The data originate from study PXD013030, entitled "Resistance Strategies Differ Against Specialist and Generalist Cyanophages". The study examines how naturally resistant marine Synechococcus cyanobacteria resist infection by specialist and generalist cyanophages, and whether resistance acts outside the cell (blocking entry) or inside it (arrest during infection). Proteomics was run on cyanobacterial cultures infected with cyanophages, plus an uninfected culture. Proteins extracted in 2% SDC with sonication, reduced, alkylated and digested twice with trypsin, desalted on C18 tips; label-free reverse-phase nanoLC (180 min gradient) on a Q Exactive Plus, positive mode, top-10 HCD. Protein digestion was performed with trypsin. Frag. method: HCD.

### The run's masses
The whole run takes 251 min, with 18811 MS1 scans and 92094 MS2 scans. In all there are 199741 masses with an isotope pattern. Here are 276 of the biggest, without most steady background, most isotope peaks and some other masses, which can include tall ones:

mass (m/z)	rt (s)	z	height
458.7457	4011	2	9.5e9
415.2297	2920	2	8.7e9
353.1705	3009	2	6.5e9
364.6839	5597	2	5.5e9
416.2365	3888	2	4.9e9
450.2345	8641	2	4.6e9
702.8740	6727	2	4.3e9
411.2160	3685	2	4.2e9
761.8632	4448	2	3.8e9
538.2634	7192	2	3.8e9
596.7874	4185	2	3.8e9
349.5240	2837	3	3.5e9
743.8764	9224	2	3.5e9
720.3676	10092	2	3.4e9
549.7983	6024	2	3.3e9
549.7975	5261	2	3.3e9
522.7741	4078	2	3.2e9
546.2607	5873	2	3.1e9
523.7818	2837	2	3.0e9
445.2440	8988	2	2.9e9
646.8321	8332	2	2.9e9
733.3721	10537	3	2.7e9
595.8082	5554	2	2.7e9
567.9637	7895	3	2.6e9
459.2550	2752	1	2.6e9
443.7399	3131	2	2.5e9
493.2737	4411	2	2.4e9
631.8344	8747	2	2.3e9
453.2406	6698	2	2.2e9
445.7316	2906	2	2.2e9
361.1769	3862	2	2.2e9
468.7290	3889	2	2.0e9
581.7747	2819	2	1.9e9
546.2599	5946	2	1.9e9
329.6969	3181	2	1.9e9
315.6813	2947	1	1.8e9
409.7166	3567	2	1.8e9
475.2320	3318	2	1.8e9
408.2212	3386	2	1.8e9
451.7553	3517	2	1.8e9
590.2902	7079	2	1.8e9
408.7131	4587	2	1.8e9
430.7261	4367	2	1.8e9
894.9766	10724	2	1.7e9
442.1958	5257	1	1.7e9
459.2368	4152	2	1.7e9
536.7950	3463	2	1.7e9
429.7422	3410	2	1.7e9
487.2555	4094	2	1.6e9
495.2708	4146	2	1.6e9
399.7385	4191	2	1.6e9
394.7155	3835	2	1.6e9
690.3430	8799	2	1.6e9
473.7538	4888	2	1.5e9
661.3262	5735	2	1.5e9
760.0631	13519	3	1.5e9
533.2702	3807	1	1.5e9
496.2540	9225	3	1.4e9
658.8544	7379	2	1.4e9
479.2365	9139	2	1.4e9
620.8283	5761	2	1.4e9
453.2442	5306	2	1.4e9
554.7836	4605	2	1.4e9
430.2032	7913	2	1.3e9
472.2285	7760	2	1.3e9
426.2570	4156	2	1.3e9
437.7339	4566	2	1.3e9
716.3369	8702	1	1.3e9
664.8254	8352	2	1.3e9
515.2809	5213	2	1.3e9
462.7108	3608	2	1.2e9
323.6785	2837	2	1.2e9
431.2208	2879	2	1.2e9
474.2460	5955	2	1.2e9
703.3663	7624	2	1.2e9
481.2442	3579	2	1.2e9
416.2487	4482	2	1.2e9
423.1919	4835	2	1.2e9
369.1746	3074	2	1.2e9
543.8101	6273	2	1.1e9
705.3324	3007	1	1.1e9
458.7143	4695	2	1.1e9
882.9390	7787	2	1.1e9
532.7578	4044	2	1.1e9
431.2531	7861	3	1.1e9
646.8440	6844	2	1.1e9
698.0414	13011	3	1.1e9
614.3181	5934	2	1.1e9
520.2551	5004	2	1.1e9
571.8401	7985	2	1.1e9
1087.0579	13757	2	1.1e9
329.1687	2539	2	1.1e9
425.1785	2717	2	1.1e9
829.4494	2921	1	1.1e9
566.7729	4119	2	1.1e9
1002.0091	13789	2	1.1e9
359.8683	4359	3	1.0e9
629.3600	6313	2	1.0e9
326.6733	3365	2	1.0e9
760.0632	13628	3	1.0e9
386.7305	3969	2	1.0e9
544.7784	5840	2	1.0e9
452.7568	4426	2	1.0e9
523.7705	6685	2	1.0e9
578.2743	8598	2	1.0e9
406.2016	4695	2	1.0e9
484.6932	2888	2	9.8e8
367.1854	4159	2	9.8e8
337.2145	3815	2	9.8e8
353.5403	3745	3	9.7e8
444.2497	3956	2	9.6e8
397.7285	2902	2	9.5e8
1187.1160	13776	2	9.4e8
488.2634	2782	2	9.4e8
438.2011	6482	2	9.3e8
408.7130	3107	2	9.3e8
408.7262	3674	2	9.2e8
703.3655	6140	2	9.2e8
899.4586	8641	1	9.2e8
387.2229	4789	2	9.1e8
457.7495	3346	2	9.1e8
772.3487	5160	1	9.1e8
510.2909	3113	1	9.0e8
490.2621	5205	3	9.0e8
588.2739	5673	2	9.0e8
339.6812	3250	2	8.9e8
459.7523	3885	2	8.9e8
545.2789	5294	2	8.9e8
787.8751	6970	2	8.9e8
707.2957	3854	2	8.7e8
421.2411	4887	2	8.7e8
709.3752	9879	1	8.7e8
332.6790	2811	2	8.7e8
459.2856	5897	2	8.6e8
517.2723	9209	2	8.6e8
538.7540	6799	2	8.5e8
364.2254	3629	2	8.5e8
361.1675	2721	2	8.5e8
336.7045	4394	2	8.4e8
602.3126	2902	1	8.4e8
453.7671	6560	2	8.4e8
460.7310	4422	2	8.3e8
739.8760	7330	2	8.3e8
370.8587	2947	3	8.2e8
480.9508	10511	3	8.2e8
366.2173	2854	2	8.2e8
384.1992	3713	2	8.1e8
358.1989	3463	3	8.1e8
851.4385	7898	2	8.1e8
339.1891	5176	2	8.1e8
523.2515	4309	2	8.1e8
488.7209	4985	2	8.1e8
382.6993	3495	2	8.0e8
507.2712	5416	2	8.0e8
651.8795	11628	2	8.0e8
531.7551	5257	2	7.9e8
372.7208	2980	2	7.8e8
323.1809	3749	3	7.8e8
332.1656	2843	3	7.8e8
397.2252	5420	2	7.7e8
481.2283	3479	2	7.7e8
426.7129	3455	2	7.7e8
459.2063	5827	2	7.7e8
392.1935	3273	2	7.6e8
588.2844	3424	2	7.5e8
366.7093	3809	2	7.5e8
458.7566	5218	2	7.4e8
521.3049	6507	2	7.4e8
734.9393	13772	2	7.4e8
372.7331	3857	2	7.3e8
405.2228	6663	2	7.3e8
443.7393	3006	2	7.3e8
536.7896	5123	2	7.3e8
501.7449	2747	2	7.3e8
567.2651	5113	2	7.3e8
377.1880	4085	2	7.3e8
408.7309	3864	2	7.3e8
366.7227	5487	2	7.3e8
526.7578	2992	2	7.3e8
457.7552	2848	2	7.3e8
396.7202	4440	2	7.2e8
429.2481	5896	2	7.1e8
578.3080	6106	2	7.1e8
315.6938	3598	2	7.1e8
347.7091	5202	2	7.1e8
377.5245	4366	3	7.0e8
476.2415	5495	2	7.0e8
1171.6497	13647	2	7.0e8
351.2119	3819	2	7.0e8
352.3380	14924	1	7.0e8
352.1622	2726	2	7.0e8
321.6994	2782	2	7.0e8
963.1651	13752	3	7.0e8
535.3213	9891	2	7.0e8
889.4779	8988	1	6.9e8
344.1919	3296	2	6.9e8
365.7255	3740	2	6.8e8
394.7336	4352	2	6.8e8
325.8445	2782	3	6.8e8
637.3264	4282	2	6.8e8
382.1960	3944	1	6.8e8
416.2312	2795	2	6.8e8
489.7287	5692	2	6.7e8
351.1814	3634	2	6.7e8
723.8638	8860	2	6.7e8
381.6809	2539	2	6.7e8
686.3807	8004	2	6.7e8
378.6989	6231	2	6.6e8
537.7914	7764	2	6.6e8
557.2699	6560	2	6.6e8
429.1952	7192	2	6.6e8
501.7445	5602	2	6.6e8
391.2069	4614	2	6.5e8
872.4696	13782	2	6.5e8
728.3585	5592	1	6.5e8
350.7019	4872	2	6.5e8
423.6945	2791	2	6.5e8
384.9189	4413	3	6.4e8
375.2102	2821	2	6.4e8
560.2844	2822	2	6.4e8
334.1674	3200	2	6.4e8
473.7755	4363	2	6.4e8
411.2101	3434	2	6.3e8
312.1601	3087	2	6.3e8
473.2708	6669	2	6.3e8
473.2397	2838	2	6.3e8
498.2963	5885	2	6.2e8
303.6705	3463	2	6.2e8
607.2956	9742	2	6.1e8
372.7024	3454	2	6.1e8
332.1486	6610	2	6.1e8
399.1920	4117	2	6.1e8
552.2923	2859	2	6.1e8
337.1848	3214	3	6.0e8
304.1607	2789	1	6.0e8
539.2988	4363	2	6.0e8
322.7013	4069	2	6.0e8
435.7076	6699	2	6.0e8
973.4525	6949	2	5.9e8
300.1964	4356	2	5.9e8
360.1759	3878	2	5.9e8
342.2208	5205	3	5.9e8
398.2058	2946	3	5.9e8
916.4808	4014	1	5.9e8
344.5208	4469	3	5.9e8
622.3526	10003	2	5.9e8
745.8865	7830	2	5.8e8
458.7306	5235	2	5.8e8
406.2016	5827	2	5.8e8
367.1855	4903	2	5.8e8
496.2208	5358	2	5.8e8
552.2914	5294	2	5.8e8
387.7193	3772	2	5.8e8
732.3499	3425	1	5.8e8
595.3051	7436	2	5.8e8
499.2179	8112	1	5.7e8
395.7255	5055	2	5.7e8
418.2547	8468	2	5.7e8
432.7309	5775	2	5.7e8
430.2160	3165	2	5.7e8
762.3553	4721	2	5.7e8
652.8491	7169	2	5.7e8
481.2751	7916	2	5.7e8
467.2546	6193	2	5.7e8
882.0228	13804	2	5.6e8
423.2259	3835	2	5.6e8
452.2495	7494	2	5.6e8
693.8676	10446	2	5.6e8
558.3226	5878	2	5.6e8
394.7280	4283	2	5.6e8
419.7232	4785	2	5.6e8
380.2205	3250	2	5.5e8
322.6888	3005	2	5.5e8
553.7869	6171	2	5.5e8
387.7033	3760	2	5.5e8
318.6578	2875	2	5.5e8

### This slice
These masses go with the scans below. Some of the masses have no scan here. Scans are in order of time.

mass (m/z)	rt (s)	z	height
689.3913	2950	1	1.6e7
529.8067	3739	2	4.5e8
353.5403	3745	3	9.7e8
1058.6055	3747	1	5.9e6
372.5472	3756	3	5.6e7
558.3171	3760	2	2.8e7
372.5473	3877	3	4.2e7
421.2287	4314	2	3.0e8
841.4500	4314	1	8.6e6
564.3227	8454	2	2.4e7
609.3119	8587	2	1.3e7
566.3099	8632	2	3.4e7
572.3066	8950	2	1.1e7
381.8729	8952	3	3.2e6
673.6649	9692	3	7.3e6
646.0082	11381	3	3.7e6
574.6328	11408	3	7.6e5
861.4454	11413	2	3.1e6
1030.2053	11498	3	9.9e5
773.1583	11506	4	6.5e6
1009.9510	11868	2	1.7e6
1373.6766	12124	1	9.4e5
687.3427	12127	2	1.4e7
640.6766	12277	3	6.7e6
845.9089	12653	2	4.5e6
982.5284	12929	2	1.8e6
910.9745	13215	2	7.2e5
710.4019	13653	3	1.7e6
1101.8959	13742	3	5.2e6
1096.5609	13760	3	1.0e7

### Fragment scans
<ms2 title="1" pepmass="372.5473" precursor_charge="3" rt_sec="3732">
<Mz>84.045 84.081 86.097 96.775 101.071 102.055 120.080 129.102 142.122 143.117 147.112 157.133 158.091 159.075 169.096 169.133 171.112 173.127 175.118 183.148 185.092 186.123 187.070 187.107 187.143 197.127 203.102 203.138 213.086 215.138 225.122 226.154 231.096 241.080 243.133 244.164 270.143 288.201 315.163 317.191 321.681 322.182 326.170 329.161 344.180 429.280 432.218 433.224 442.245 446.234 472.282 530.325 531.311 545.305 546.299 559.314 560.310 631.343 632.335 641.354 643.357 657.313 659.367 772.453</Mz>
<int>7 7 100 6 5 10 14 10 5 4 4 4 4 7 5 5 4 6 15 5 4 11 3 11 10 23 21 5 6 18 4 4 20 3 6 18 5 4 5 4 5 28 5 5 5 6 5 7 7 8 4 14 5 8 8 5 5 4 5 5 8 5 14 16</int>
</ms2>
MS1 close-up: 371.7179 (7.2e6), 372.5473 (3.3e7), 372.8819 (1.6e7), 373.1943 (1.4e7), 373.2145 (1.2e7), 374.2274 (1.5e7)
Match: LTELETK(+57.02)PK
Probability correct: 90%
Assignments:
86.097 imm(L/I)
197.127 b2-H2O
203.102 internal-TE-CO
231.096 internal-TE
215.138 b2
244.164 y2
772.453 y6
659.367 y5
530.325 y4
102.055 imm(E)
187.143 a2
129.102 y1-H2O
84.081 imm(K-NH3)
442.245 y7-H2O 2+
84.045 imm(E-H2O)
213.086 internal-TE-H2O
429.280 y3
243.133 internal-EL
641.354 y5-H2O
344.180 b3
326.170 b3-H2O
147.112 y1
225.122 internal-EL-H2O
226.154 y2-H2O

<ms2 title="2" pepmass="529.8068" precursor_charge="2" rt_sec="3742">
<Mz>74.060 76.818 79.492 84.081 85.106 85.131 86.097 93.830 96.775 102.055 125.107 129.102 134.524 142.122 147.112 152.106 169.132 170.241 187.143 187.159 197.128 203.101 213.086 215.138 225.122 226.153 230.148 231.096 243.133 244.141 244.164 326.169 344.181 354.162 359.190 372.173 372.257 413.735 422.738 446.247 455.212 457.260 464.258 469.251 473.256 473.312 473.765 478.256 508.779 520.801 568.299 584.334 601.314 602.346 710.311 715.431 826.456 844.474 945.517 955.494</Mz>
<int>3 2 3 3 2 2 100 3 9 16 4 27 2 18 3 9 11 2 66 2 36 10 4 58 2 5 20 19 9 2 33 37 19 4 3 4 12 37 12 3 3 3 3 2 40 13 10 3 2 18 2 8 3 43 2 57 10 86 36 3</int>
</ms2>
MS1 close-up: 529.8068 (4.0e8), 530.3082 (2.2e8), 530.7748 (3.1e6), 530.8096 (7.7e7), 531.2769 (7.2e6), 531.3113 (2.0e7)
Against scan 1, this peptide measures about 57.02 Da lighter. Recurring here: that scan's b2, b3, y1 and y2. Moved by the same mass: that scan's y3 to 372.257, y4 to 473.312, y5 to 602.346, y6 to 715.431.
Match: LTELETKPK
Probability correct: 99%
Assignments:
86.097 imm(L/I)
844.474 y7
187.143 a2
215.138 b2
715.431 y6
602.346 y5
473.256 y8 2+
326.169 b3-H2O
413.735 y7-H2O 2+
197.128 b2-H2O
945.517 y8
244.164 y2
129.102 y1-H2O
230.148 internal-TK
344.181 b3
231.096 internal-TE
520.801 parent-H2O 2+
102.055 imm(E)
473.312 y4
372.257 y3
422.738 y7 2+
826.456 y7-H2O
203.101 internal-TE-CO
243.133 internal-EL
584.334 y5-H2O
226.153 y2-H2O
213.086 internal-TE-H2O
372.173 internal-ELE
354.162 internal-ELE-H2O
147.112 y1
464.258 y8-H2O 2+
457.260 b4
84.081 imm(K-NH3)
359.190 internal-ETK
74.060 imm(T)
568.299 b5-H2O
225.122 internal-EL-H2O

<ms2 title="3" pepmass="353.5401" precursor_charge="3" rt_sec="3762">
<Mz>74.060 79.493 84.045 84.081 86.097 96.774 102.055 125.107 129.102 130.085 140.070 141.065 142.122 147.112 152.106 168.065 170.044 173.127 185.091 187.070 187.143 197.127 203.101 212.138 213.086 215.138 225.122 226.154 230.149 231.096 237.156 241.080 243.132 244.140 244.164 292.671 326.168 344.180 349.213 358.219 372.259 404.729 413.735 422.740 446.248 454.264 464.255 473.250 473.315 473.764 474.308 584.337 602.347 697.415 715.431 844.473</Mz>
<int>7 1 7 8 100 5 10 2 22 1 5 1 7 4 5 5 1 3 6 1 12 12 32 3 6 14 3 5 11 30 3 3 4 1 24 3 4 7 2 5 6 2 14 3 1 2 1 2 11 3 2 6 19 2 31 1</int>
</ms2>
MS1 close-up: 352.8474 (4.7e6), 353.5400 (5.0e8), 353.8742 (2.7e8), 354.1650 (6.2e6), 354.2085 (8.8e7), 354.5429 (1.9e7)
The same neutral mass as scan 2, at another charge and at about the same time. Recurring here: that scan's b3, y1, y2, y3, y5, y6, y7 and y7 2+.
Match: LTELETKPK
Probability correct: 99%
Assignments:
86.097 imm(L/I)
203.101 internal-TE-CO
715.431 y6
231.096 internal-TE
244.164 y2
129.102 y1-H2O
602.347 y5
215.138 b2
413.735 y7-H2O 2+
197.127 b2-H2O
187.143 a2
230.149 internal-TK
102.055 imm(E)
84.081 imm(K-NH3)
74.060 y1 2+
84.045 imm(E-H2O)
344.180 b3
584.337 y5-H2O
372.259 y3
213.086 internal-TE-H2O
226.154 y2-H2O
358.219 y6 2+
147.112 y1
243.132 internal-EL
326.168 b3-H2O
225.122 internal-EL-H2O
292.671 y5-H2O 2+
237.156 y4 2+
422.740 y7 2+
212.138 internal-TK-H2O
349.213 y6-H2O 2+
697.415 y6-H2O
130.085 y1-NH3
844.473 y7
464.255 y8-H2O 2+

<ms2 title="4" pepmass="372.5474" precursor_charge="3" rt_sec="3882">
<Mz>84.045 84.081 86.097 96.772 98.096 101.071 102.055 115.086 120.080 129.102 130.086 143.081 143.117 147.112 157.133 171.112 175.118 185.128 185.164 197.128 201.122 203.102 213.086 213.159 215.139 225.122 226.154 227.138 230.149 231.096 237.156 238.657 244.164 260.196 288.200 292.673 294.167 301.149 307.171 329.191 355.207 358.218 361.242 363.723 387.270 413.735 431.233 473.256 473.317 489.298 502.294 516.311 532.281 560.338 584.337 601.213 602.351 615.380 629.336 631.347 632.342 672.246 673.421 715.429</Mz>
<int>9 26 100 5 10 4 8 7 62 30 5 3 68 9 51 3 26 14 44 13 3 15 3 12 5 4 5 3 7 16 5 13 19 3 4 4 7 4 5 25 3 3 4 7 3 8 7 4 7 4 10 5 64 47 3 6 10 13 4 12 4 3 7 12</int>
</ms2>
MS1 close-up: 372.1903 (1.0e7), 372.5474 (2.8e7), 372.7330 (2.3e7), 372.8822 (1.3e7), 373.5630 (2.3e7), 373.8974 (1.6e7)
Match: (+57.02)-LTELETKPK
Probability correct: 40%
Also possible: LTE(+57.02)LETKPK (30%); none of these (30%)
Assignments, assuming the first:
86.097 imm(L/I)
143.117 a1
129.102 y1-H2O
84.081 imm(K-NH3)
244.164 y2
715.429 y6
602.351 y5
147.112 y1
84.045 imm(E-H2O)
102.055 imm(E)
413.735 y7-H2O 2+
226.154 y2-H2O
130.086 y1-NH3
237.156 y4 2+
292.673 y5-H2O 2+
171.112 b1
584.337 y5-H2O
227.138 y2-NH3
358.218 y6 2+

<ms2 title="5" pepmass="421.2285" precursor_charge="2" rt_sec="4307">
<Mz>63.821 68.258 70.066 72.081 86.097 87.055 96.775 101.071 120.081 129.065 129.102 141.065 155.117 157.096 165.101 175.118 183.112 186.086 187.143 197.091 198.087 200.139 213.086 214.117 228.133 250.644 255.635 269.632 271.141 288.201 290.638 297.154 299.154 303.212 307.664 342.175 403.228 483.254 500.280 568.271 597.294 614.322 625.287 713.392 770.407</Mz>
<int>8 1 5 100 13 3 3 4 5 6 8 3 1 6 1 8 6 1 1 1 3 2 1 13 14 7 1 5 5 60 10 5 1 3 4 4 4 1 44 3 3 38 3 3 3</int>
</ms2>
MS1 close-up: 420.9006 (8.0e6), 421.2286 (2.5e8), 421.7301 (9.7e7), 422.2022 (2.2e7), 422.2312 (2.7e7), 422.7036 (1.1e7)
Match: AGVNPDIR
Probability correct: 99%
Assignments:
72.081 imm(V)
288.201 y2
500.280 y4
614.322 y5
228.133 b3
86.097 imm(L/I)
214.117 internal-VN
129.102 internal-GV-CO
175.118 y1
250.644 y4 2+
129.065 b2
157.096 internal-GV
70.066 imm(P)
271.141 internal-GVN
307.664 y5 2+
403.228 y3
342.175 b4
101.071 a2
597.294 y5-NH3
770.407 y7
713.392 y6
87.055 imm(N)
200.139 a3
299.154 y5-NH3 2+
483.254 y4-NH3
213.086 internal-PD

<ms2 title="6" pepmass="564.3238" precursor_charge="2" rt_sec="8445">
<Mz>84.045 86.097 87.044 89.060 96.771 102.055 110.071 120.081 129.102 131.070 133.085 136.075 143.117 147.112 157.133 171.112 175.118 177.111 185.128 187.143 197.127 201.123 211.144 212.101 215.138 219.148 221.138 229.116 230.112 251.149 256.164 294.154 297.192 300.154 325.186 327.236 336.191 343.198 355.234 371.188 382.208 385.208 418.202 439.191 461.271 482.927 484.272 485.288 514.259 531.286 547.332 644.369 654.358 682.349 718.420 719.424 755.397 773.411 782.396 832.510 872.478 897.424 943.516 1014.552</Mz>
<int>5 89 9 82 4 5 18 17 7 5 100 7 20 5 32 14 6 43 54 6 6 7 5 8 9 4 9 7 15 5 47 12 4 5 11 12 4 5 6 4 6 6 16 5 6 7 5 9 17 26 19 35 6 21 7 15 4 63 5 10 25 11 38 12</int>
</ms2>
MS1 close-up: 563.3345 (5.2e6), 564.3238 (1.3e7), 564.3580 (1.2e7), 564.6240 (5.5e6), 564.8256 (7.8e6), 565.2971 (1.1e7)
Match: LAAVELINRE
Probability correct: 99%
Assignments:
86.097 imm(L/I)
773.411 y6
185.128 b2
256.164 b3
943.516 y8
644.369 y5
157.133 a2
531.286 y4
872.478 y7
143.117 internal-AV-CO
514.259 y4-NH3
418.202 y3
171.112 internal-AV
327.236 a4
1014.552 y9
229.116 internal-VE
201.123 internal-VE-CO
355.234 b4
84.045 imm(E-H2O)
300.154 internal-AVE
484.272 b5
102.055 imm(E)
755.397 y6-H2O
371.188 internal-AAVE

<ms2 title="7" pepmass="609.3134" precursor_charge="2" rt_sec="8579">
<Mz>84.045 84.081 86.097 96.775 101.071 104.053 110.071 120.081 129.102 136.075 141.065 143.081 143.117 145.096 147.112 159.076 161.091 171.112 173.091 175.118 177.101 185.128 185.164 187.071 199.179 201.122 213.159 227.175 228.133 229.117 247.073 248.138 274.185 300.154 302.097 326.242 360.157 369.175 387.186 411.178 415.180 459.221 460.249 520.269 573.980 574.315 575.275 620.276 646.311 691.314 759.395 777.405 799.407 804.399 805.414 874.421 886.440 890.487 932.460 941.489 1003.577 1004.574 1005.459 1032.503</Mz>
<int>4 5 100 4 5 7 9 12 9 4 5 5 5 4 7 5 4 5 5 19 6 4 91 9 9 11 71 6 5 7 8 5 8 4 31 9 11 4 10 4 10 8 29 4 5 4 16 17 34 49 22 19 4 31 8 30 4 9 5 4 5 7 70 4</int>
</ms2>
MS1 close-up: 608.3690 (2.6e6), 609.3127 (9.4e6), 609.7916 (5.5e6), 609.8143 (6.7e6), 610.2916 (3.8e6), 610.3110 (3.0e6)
Match: VIMDLADGEVR
Probability correct: 99%
Assignments:
86.097 imm(L/I)
185.164 a2
213.159 b2
1005.459 y9
646.311 y6
302.097 internal-DGE
874.421 y8
460.249 y4
759.395 y7
175.118 y1
575.275 y5
360.157 internal-IMD
201.122 internal-DL-CO
415.180 internal-DLAD
187.071 internal-AD
274.185 y2
459.221 b4
247.073 internal-MD
229.117 internal-DL
104.053 imm(M)
159.076 internal-AD-CO
185.128 internal-LA
300.154 internal-DLA
84.045 imm(E-H2O)

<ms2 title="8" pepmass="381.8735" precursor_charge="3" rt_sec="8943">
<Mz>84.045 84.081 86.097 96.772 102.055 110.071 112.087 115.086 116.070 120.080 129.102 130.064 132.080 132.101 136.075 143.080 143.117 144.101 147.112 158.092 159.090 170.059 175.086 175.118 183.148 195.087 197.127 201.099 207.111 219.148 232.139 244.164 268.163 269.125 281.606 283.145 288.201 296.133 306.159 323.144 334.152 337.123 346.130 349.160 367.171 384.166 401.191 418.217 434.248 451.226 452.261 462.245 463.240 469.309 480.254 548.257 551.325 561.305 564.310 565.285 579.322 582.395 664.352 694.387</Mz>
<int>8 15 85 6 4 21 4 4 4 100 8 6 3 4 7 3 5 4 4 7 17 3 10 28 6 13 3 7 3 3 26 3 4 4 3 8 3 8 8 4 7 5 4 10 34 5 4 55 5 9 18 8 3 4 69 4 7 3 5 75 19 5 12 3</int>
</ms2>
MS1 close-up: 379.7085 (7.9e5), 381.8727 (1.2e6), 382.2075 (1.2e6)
Match: HGTALVFWGR
Probability correct: 99%
Assignments:
120.080 imm(F)
86.097 imm(L/I)
565.285 y4
480.254 b5
418.217 y3
367.171 b4
175.118 y1
232.139 y2
110.071 imm(H)
579.322 b6
452.261 a5
159.090 imm(W)
195.087 b2
664.352 y5
175.086 b4-H2O 2+
349.160 b4-H2O
306.159 internal-FW-CO
283.145 y4 2+
296.133 b3
462.245 b5-H2O
158.092 y1-NH3
201.099 y3-NH3 2+
334.152 internal-FW
551.325 a6
112.087 imm(R-NH3)
401.191 y3-NH3
548.257 y4-NH3

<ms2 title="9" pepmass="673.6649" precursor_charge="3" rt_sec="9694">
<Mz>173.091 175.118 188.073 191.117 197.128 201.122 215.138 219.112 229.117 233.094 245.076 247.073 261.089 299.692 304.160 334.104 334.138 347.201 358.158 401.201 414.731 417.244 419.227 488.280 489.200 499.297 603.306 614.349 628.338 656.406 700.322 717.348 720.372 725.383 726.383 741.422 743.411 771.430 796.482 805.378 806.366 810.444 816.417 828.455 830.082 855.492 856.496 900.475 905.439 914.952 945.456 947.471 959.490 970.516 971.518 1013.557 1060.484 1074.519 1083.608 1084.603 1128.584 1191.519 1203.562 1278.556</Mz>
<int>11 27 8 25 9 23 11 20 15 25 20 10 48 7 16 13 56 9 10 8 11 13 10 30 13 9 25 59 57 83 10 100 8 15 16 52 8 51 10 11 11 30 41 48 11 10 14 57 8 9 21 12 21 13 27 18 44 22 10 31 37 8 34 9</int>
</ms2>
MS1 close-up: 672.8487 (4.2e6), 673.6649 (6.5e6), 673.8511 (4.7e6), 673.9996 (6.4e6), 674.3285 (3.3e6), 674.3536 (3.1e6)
Match: no peptide assigned

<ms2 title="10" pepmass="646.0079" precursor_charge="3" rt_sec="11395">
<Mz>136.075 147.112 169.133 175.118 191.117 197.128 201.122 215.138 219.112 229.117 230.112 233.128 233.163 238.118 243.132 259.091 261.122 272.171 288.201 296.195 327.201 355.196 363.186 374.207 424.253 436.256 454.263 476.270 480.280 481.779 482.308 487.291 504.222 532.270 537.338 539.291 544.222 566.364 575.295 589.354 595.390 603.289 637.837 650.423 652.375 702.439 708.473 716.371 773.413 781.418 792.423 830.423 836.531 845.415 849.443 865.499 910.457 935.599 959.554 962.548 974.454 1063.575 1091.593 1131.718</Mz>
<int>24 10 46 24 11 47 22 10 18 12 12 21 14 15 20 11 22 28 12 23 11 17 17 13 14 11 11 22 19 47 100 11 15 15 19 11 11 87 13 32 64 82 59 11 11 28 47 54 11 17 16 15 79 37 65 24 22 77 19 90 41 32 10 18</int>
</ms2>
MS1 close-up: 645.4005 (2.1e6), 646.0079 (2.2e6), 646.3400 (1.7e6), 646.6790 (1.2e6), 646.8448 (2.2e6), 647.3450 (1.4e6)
Match: RM(+15.99)EAVLEEPYILLTDK
Probability correct: 99%
Assignments:
962.548 y8
603.289 b5
716.371 b6
481.779 y8 2+
974.454 b8
845.415 b7
589.354 y5
702.439 y6
136.075 imm(Y)
865.499 y7
476.270 y4
910.457 b8-CH4SO
781.418 b7-CH4SO
363.186 y3
504.222 b4
575.295 a5
374.207 internal-PYI
487.291 internal-PYIL
539.291 b5-CH4SO
652.375 b6-CH4SO
147.112 y1
1091.593 y9

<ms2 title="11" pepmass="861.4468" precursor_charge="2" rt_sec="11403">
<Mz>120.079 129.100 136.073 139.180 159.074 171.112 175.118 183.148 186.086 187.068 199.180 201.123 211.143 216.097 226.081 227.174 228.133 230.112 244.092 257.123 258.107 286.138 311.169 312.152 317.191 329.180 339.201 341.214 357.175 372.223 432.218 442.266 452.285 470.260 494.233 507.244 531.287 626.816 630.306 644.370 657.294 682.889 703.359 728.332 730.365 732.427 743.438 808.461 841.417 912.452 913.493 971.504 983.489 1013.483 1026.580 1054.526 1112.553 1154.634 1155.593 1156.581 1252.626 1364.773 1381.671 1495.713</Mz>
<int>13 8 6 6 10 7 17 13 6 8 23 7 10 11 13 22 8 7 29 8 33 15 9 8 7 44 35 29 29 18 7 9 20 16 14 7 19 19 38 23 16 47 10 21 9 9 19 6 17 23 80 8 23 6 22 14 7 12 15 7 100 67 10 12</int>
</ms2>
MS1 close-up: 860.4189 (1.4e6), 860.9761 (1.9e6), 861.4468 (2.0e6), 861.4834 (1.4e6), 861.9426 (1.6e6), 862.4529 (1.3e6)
Match: ILNEPTAAALAYGFDR
Probability correct: 99%
Assignments:
1252.626 y12
341.214 b3
357.175 internal-LNE
912.452 y8
199.180 a2
983.489 y9
227.174 b2
728.332 y6
626.816 y12 2+
841.417 y7
175.118 y1
470.260 b4
657.294 y5
1054.526 y10
494.233 y4
120.079 imm(F)
1495.713 y14
1381.671 y13
442.266 a4
136.073 imm(Y)

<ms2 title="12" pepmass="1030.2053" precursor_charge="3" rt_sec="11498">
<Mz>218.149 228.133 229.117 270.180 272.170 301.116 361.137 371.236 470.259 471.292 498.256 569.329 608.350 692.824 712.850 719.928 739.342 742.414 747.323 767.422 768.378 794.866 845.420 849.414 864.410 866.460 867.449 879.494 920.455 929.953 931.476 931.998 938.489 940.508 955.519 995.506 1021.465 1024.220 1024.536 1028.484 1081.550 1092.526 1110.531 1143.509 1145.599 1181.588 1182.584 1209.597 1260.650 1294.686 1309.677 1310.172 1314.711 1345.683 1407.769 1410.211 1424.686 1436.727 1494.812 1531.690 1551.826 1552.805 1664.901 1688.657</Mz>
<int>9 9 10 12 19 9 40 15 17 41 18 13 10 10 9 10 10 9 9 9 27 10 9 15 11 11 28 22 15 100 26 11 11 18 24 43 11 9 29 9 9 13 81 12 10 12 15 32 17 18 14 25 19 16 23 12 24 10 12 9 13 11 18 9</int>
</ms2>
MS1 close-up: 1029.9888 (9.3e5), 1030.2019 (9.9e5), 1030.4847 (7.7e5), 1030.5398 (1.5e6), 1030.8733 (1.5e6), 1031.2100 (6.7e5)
Match: GLLEAVTDRPELLSGLNTVDGAVC(+57.02)HPGVAK
Probability correct: 99%
Assignments:
1110.531 y11
995.506 y10
471.292 y5
1209.597 y12
1024.536 parent-NH3 3+
867.449 y8
768.378 y7
1310.172 b25 2+ isotope
955.519 b9
1424.686 y14
1407.769 b13
1664.901 b16
1294.686 b12
940.508 b18 2+
498.256 y10 2+
1309.677 b25 2+
1551.826 b15
1092.526 y11-H2O
1494.812 b14
931.998 b18-NH3 2+
938.489 y9
1145.599 y22 2+
608.350 y6
767.422 b15-H2O 2+
228.133 internal-LN
712.850 y14 2+
218.149 y2

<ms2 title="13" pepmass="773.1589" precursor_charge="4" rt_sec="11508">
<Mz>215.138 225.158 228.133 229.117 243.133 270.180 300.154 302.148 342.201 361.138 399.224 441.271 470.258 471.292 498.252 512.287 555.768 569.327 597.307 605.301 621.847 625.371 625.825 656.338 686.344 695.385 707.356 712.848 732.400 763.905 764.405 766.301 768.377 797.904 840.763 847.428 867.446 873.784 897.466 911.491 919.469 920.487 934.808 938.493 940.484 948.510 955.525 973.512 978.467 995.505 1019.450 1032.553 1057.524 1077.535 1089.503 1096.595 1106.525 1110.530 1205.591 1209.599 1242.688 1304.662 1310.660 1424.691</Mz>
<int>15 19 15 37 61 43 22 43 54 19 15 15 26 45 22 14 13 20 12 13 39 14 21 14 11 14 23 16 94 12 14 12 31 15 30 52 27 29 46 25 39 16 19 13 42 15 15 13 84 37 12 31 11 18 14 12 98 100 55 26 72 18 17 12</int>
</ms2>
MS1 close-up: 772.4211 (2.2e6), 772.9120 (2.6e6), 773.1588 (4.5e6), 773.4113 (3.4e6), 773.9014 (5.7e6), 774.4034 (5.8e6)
Match: GLLEAVTDRPELLSGLNTVDGAVC(+57.02)HPGVAK as its M+1 isotope
Probability correct: 90%
Assignments:
1110.530 y11
978.467 y10-NH3
471.292 y5
995.505 y10
768.377 y7
867.446 y8
1209.599 y12
300.154 internal-EAV
498.252 y10 2+
1310.660 y13
712.848 y14 2+
228.133 internal-GAV
955.525 b9
797.904 y16 2+
695.385 b13-H2O 2+
938.493 y9
555.768 y11 2+
973.512 y28 3+
605.301 y12 2+
1424.691 y14

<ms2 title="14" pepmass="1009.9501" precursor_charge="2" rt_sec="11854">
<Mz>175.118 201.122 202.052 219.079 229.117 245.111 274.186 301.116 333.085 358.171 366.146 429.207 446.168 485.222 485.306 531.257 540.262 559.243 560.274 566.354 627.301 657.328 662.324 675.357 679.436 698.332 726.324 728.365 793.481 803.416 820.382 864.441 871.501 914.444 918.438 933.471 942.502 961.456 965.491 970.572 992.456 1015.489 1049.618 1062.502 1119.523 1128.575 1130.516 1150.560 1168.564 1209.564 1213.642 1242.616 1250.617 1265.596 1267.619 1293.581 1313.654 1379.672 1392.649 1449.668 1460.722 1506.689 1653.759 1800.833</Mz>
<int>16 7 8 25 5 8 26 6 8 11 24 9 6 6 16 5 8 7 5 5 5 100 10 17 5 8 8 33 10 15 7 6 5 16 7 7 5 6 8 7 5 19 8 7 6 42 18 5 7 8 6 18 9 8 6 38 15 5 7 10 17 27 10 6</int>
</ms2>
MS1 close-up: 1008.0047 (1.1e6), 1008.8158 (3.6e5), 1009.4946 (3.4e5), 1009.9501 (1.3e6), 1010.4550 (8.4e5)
Match: AM(+15.99)FFGGVYDTWAPGGGDVR
Probability correct: 99%
Assignments:
657.328 y7
1293.581 y12
728.365 y8
1506.689 y15
274.186 y2
219.079 b2
366.146 b3
1015.489 y10
1130.516 y11
175.118 y1
914.444 y9
1449.668 y14
662.324 b7-CH4SO
1653.759 y16
429.207 y4-NH3
698.332 a7
726.324 b7
1392.649 y13
1800.833 y17
560.274 y6

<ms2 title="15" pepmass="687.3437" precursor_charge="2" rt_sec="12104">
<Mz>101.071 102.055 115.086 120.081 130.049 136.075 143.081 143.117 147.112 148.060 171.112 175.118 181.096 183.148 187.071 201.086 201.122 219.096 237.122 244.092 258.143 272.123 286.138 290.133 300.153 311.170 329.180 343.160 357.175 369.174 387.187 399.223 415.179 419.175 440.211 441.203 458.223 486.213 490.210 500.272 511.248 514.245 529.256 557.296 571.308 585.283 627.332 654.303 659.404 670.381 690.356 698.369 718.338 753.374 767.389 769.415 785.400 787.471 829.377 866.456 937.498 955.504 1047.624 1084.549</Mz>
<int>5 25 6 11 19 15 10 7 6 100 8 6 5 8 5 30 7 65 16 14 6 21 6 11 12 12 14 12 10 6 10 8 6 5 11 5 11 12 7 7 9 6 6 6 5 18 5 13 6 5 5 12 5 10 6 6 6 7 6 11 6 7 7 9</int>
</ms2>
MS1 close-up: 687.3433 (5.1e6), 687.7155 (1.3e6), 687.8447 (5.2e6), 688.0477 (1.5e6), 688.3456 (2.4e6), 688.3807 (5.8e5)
Match: ADGLEVLSVAEAAE
Probability correct: 99%
Assignments:
148.060 y1
219.096 y2
201.086 y2-H2O
102.055 imm(E)
272.123 y3-H2O
130.049 y1-H2O
585.283 b6
244.092 b3
329.180 a4
300.153 internal-GLE
698.369 b7
343.160 internal-AEAA
486.213 b5
866.456 b9-H2O
290.133 y3
458.223 a5
143.081 internal-AA
387.187 internal-SVAE
357.175 b4
1084.549 b11
171.112 internal-GL
399.223 internal-GLEV
201.122 internal-LS
490.210 y5
143.117 internal-GL-CO
955.504 b10
767.389 b8-H2O
415.179 internal-DGLE
785.400 b8
286.138 internal-DGL
937.498 b10-H2O
258.143 internal-SVA
115.086 internal-AA-CO
187.071 b2
419.175 y4

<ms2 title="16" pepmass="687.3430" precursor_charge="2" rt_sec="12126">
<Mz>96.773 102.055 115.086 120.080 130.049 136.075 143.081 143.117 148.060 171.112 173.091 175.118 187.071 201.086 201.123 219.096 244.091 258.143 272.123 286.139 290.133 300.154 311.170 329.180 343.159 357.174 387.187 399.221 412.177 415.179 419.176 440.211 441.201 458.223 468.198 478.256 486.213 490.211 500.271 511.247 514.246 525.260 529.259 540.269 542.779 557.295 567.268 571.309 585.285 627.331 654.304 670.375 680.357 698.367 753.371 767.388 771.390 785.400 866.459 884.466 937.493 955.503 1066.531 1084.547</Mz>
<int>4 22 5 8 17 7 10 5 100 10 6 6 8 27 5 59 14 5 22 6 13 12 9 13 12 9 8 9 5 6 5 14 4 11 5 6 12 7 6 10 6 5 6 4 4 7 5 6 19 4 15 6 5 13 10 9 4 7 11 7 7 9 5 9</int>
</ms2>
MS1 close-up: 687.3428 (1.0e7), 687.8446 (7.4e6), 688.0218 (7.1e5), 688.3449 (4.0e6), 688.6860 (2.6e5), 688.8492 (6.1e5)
The same precursor as scan 15 and at about the same time. The peaks in common include scan 15's b8, b10, b11, y1, y2, y3, y4 and y5.
Match: ADGLEVLSVAEAAE
Probability correct: 99%
Assignments:
148.060 y1
219.096 y2
201.086 y2-H2O
102.055 imm(E)
272.123 y3-H2O
585.285 b6
130.049 y1-H2O
244.091 b3
290.133 y3
329.180 a4
698.367 b7
343.159 internal-AEAA
486.213 b5
300.154 internal-GLE
458.223 a5
866.459 b9-H2O
143.081 internal-AA
171.112 internal-GL
357.174 b4
955.503 b10
767.388 b8-H2O
399.221 internal-GLEV
1084.547 b11
387.187 internal-SVAE
187.071 b2
490.211 y5
884.466 b9
937.493 b10-H2O
785.400 b8
415.179 internal-DGLE
670.375 a7
286.139 internal-DGL
680.357 b7-H2O
419.176 y4
143.117 internal-GL-CO
115.086 internal-AA-CO
1066.531 b11-H2O
201.123 internal-LS
258.143 internal-SVA
771.390 y8-H2O

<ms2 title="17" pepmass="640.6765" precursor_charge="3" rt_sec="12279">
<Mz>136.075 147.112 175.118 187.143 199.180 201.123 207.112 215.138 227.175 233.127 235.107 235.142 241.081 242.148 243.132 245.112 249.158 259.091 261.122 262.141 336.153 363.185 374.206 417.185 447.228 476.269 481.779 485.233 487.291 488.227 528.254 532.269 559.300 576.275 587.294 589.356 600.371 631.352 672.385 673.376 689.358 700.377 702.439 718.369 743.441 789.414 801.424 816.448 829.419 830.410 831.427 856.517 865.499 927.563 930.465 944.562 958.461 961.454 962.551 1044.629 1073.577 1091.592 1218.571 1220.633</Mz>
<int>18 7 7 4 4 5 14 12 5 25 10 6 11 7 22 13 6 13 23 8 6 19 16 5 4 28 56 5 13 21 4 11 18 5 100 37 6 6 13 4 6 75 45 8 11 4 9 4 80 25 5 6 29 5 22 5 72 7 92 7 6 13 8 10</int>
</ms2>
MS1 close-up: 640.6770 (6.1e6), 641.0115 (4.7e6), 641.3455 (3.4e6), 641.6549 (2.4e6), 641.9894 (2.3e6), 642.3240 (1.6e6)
Against scan 10, the neutral mass is about 15.99 Da lighter. The peaks in common include that scan's y3, y4, y5, y6, y7, y8, y8 2+ and y9. Shifted by that mass: that scan's b4 to 488.227, b5 to 587.294, b6 to 700.377, b7 to 829.419, b8 to 958.461.
Match: RMEAVLEEPYILLTDK
Probability correct: 99%
Assignments:
587.294 b5
962.551 y8
829.419 b7
700.377 b6
958.461 b8
481.779 y8 2+
702.439 y6
589.356 y5
865.499 y7
476.269 y4
233.127 internal-PY-CO
261.122 internal-PY
930.465 a8
243.132 internal-LE
488.227 b4
363.185 y3
136.075 imm(Y)
559.300 a5
374.206 internal-PYI
672.385 a6
1091.592 y9
259.091 internal-EE
245.112 y2-NH3
487.291 internal-PYIL
215.138 internal-LT
241.081 internal-EE-H2O
1220.633 y10
801.424 a7
1218.571 b10
262.141 y2
147.112 y1
600.371 internal-PYILL
1073.577 y9-H2O
417.185 b3
227.175 internal-IL
187.143 internal-LT-CO
199.180 internal-IL-CO

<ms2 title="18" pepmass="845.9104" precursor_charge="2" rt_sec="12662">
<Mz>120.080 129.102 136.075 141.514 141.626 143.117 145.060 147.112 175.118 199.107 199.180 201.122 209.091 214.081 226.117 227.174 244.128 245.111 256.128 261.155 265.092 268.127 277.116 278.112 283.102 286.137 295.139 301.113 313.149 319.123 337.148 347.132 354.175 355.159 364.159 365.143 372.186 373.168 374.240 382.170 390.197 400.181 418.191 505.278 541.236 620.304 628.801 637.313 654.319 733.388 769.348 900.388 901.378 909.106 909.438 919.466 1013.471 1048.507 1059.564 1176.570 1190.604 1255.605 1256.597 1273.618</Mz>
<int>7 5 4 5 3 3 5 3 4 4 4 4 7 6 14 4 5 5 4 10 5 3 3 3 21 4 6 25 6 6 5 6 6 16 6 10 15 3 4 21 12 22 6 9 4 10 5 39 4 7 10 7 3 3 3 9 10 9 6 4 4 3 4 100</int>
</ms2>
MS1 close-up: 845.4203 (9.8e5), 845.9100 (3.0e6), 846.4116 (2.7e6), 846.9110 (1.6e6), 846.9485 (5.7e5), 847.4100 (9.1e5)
Match: GSSSVPQEWLDMINK
Probability correct: 99%
Assignments:
1273.618 y10
637.313 y10 2+
301.113 b4-H2O
400.181 b5-H2O
355.159 internal-PQE
226.117 internal-PQ
390.197 a5
261.155 y2
620.304 y5
769.348 internal-PQEWLD
1048.507 y8
919.466 y7
505.278 y4
733.388 y6
214.081 b3-H2O
418.191 b5
319.123 b4
244.128 y2-NH3
628.801 y10-NH3 2+
145.060 b2
129.102 y1-H2O
337.148 internal-PQE-H2O
541.236 internal-PQEW
654.319 internal-PQEWL
374.240 y3
1176.570 y9
1256.597 y10-NH3
147.112 y1
1255.605 y10-H2O

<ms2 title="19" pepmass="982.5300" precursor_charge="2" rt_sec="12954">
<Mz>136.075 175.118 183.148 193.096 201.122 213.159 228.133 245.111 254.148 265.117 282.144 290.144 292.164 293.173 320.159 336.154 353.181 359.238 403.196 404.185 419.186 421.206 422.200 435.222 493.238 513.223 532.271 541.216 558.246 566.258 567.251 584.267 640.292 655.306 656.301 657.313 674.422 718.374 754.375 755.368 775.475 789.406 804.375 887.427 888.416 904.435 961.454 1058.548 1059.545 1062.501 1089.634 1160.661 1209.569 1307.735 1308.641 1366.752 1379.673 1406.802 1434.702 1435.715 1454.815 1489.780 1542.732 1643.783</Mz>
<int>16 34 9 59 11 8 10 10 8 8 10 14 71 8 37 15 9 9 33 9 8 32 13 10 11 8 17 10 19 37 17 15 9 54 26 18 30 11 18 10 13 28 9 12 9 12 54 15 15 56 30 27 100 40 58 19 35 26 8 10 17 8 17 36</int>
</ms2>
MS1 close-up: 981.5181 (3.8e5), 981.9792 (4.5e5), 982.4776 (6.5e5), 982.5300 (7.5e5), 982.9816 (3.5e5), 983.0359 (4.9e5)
Match: ASGENVVFAGSGITPGLLFK
Probability correct: 85%
Also possible: none of these (15%)
Assignments:
1307.735 y13
1089.634 y11
674.422 y6
1160.661 y12
1406.802 y14
558.246 b6
657.313 b7
775.475 y7
541.216 b6-NH3
640.292 b7-NH3
804.375 b8

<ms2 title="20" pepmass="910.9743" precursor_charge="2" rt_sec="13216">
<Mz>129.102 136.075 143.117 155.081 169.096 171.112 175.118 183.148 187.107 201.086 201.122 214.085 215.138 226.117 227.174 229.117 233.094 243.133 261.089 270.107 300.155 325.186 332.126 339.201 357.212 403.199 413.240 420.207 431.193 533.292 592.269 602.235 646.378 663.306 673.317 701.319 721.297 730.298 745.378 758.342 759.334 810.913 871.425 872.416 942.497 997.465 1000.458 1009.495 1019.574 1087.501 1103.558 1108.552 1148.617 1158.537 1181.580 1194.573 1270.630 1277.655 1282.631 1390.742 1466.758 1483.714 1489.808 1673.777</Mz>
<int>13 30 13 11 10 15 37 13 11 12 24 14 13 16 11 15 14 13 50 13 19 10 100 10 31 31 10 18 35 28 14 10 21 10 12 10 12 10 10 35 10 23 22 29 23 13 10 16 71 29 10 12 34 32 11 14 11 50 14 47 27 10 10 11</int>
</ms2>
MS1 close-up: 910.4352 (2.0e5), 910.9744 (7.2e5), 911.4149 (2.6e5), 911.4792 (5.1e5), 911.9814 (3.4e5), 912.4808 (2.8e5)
Match: MEAVLEEPYILLTD(+57.02)K
Probability correct: 40%
Also possible: MEAVLEEPYILLTDK(+57.02) (30%); none of these (30%)
Assignments, assuming the first:
332.126 b3
1019.574 y8
261.089 b2
1277.655 y10
1390.742 y11
431.193 b4
1148.617 y9
403.199 a4
136.075 imm(Y)
533.292 y4
646.378 y5
300.155 internal-EAV
420.207 y3
171.112 internal-AV
233.094 a2
215.138 internal-LT
243.133 internal-LE
129.102 y1-H2O
143.117 internal-AV-CO
201.086 internal-EA
673.317 b6
1270.630 b11-H2O
227.174 internal-IL
413.240 internal-EAVL
1489.808 y12

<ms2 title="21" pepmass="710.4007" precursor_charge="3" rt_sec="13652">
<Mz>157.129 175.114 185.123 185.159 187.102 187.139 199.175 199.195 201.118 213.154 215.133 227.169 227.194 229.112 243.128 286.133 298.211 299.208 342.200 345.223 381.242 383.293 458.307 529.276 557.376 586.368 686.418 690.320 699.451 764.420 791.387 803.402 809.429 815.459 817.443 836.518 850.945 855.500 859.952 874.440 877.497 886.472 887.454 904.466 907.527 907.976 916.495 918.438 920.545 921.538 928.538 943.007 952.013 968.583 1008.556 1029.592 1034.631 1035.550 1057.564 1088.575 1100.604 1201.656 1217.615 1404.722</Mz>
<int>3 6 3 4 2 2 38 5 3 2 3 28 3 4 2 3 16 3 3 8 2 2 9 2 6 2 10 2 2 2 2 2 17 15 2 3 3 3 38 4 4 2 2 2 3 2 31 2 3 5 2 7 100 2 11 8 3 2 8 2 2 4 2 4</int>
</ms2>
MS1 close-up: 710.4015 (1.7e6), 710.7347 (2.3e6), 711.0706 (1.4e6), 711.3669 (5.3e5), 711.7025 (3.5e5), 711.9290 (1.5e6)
Match: LLALTGRPYDTLEEVIGLR
Probability correct: 99%
Assignments:
952.013 y17 2+
859.952 y15 2+
916.495 y16 2+
809.429 y14 2+
298.211 b3
815.459 y7
1008.556 y18 2+
686.418 y6
458.307 y4
345.223 y3
1029.592 y9
943.007 y17-H2O 2+
557.376 y5
1201.656 b11
1404.722 y12
342.200 internal-EVI
850.945 y15-H2O 2+
1100.604 b10
907.976 y16-NH3 2+
928.538 y8

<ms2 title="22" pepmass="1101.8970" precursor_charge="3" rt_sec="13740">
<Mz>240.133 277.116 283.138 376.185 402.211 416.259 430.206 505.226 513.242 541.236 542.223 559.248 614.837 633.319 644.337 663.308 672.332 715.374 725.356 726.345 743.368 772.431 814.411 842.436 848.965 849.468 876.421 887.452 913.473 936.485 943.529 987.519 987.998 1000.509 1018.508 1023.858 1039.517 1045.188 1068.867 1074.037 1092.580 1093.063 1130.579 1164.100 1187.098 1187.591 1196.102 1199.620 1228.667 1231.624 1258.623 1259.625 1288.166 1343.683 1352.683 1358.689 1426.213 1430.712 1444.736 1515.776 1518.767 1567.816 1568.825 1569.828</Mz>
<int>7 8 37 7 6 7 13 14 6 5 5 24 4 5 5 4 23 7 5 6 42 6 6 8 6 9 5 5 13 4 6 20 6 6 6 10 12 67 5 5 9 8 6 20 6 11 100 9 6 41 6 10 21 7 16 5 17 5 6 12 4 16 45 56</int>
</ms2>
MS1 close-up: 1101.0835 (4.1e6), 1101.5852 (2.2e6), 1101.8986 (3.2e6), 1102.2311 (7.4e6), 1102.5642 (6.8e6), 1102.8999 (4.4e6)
Match: VAPGQFELAPFFEAANVATDHQQLTM(+15.99)TILK
Probability correct: 90%
Assignments:
1196.102 y21 2+
1045.188 y28 3+
1231.624 y22 2+
283.138 internal-PGQ
559.248 internal-PGQFE
672.332 internal-PGQFEL
1288.166 y23 2+
1164.100 y21-CH4SO 2+
1426.213 y25 2+
1352.683 y24 2+
430.206 internal-PGQF
913.473 b9
1515.776 y13
1187.591 y21-NH3 2+
1199.620 y22-CH4SO 2+
842.436 b8
1343.683 y11
1444.736 y12
1000.509 y18 2+
1228.667 y10
1187.098 y21-H2O 2+
1068.867 y29 3+
1074.037 y19 2+
614.837 y10 2+
1518.767 y27 2+
663.308 internal-PFFEAA

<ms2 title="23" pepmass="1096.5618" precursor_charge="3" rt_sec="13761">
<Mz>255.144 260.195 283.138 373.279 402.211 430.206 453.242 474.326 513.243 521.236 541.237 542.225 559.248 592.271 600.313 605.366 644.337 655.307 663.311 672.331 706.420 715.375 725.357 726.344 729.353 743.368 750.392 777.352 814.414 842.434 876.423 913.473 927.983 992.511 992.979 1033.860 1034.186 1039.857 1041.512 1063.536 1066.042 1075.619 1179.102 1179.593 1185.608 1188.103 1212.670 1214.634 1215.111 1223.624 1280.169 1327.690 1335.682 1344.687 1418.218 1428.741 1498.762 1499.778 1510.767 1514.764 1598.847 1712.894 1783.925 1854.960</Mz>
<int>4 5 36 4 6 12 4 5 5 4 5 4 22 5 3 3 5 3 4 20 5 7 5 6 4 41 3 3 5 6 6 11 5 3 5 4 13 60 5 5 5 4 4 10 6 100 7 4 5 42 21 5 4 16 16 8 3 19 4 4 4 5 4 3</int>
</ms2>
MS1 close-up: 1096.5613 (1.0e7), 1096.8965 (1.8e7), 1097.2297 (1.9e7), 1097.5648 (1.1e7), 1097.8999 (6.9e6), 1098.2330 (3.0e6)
Against scan 22, the neutral mass is about 16.01 Da lighter. Shared peaks include that scan's b8 and b9. Shifted by that mass, divided by the ion's charge: scan 22's y10 to 1212.670, y11 to 1327.690, y12 to 1428.741, y13 to 1499.778, y18 2+ to 992.511.
Match: VAPGQFELAPFFEAANVATDHQQLTMTILK
Probability correct: 99%
Assignments:
1188.103 y21 2+
1039.857 y28 3+
1223.624 y22 2+
283.138 internal-PGQ
559.248 internal-PGQFE
1280.169 y23 2+
672.331 internal-PGQFEL
1499.778 y13
1418.218 y25 2+
1344.687 y24 2+
430.206 internal-PGQF
913.473 b9
1179.593 y21-NH3 2+
1428.741 y12
1212.670 y10
842.434 b8
1712.894 y15
1327.690 y11
1063.536 y29 3+
1066.042 y19 2+
1215.111 y22-NH3 2+
474.326 y4
592.271 internal-PFFEA
260.195 y2
927.983 y17 2+
706.420 y6
1179.102 y21-H2O 2+
663.311 internal-PFFEAA
521.236 internal-PFFE
1598.847 y14
1510.767 y27 2+
1335.682 y24-H2O 2+
373.279 y3
1075.619 y9
1783.925 y16
453.242 b5
729.353 b7
600.313 b6
1854.960 y17
605.366 y5
750.392 y13 2+
992.511 y18 2+

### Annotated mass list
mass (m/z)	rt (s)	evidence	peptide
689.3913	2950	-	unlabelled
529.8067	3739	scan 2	LTELETKPK
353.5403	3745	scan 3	LTELETKPK
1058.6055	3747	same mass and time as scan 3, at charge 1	LTELETKPK
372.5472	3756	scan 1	LTELETK(+57.02)PK
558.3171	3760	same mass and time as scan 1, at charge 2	LTELETK(+57.02)PK
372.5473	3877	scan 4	(+57.02)-LTELETKPK (only a guess)
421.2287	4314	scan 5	AGVNPDIR
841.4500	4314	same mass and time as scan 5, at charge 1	AGVNPDIR
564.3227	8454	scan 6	LAAVELINRE
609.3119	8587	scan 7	VIMDLADGEVR
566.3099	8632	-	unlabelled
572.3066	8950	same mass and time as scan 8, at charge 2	HGTALVFWGR
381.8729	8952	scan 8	HGTALVFWGR
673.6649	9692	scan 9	unlabelled
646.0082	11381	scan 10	RM(+15.99)EAVLEEPYILLTDK
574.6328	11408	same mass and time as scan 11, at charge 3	ILNEPTAAALAYGFDR
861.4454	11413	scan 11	ILNEPTAAALAYGFDR
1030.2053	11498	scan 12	GLLEAVTDRPELLSGLNTVDGAVC(+57.02)HPGVAK
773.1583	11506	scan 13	GLLEAVTDRPELLSGLNTVDGAVC(+57.02)HPGVAK as its M+1 isotope
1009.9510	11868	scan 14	AM(+15.99)FFGGVYDTWAPGGGDVR
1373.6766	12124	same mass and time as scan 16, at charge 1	ADGLEVLSVAEAAE
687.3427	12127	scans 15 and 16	ADGLEVLSVAEAAE
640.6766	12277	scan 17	RMEAVLEEPYILLTDK
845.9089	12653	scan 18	GSSSVPQEWLDMINK
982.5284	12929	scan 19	ASGENVVFAGSGITPGLLFK
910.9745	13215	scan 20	MEAVLEEPYILLTD(+57.02)K (only a guess)
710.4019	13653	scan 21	LLALTGRPYDTLEEVIGLR
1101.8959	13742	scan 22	VAPGQFELAPFFEAANVATDHQQLTM(+15.99)TILK
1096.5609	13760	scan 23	VAPGQFELAPFFEAANVATDHQQLTMTILK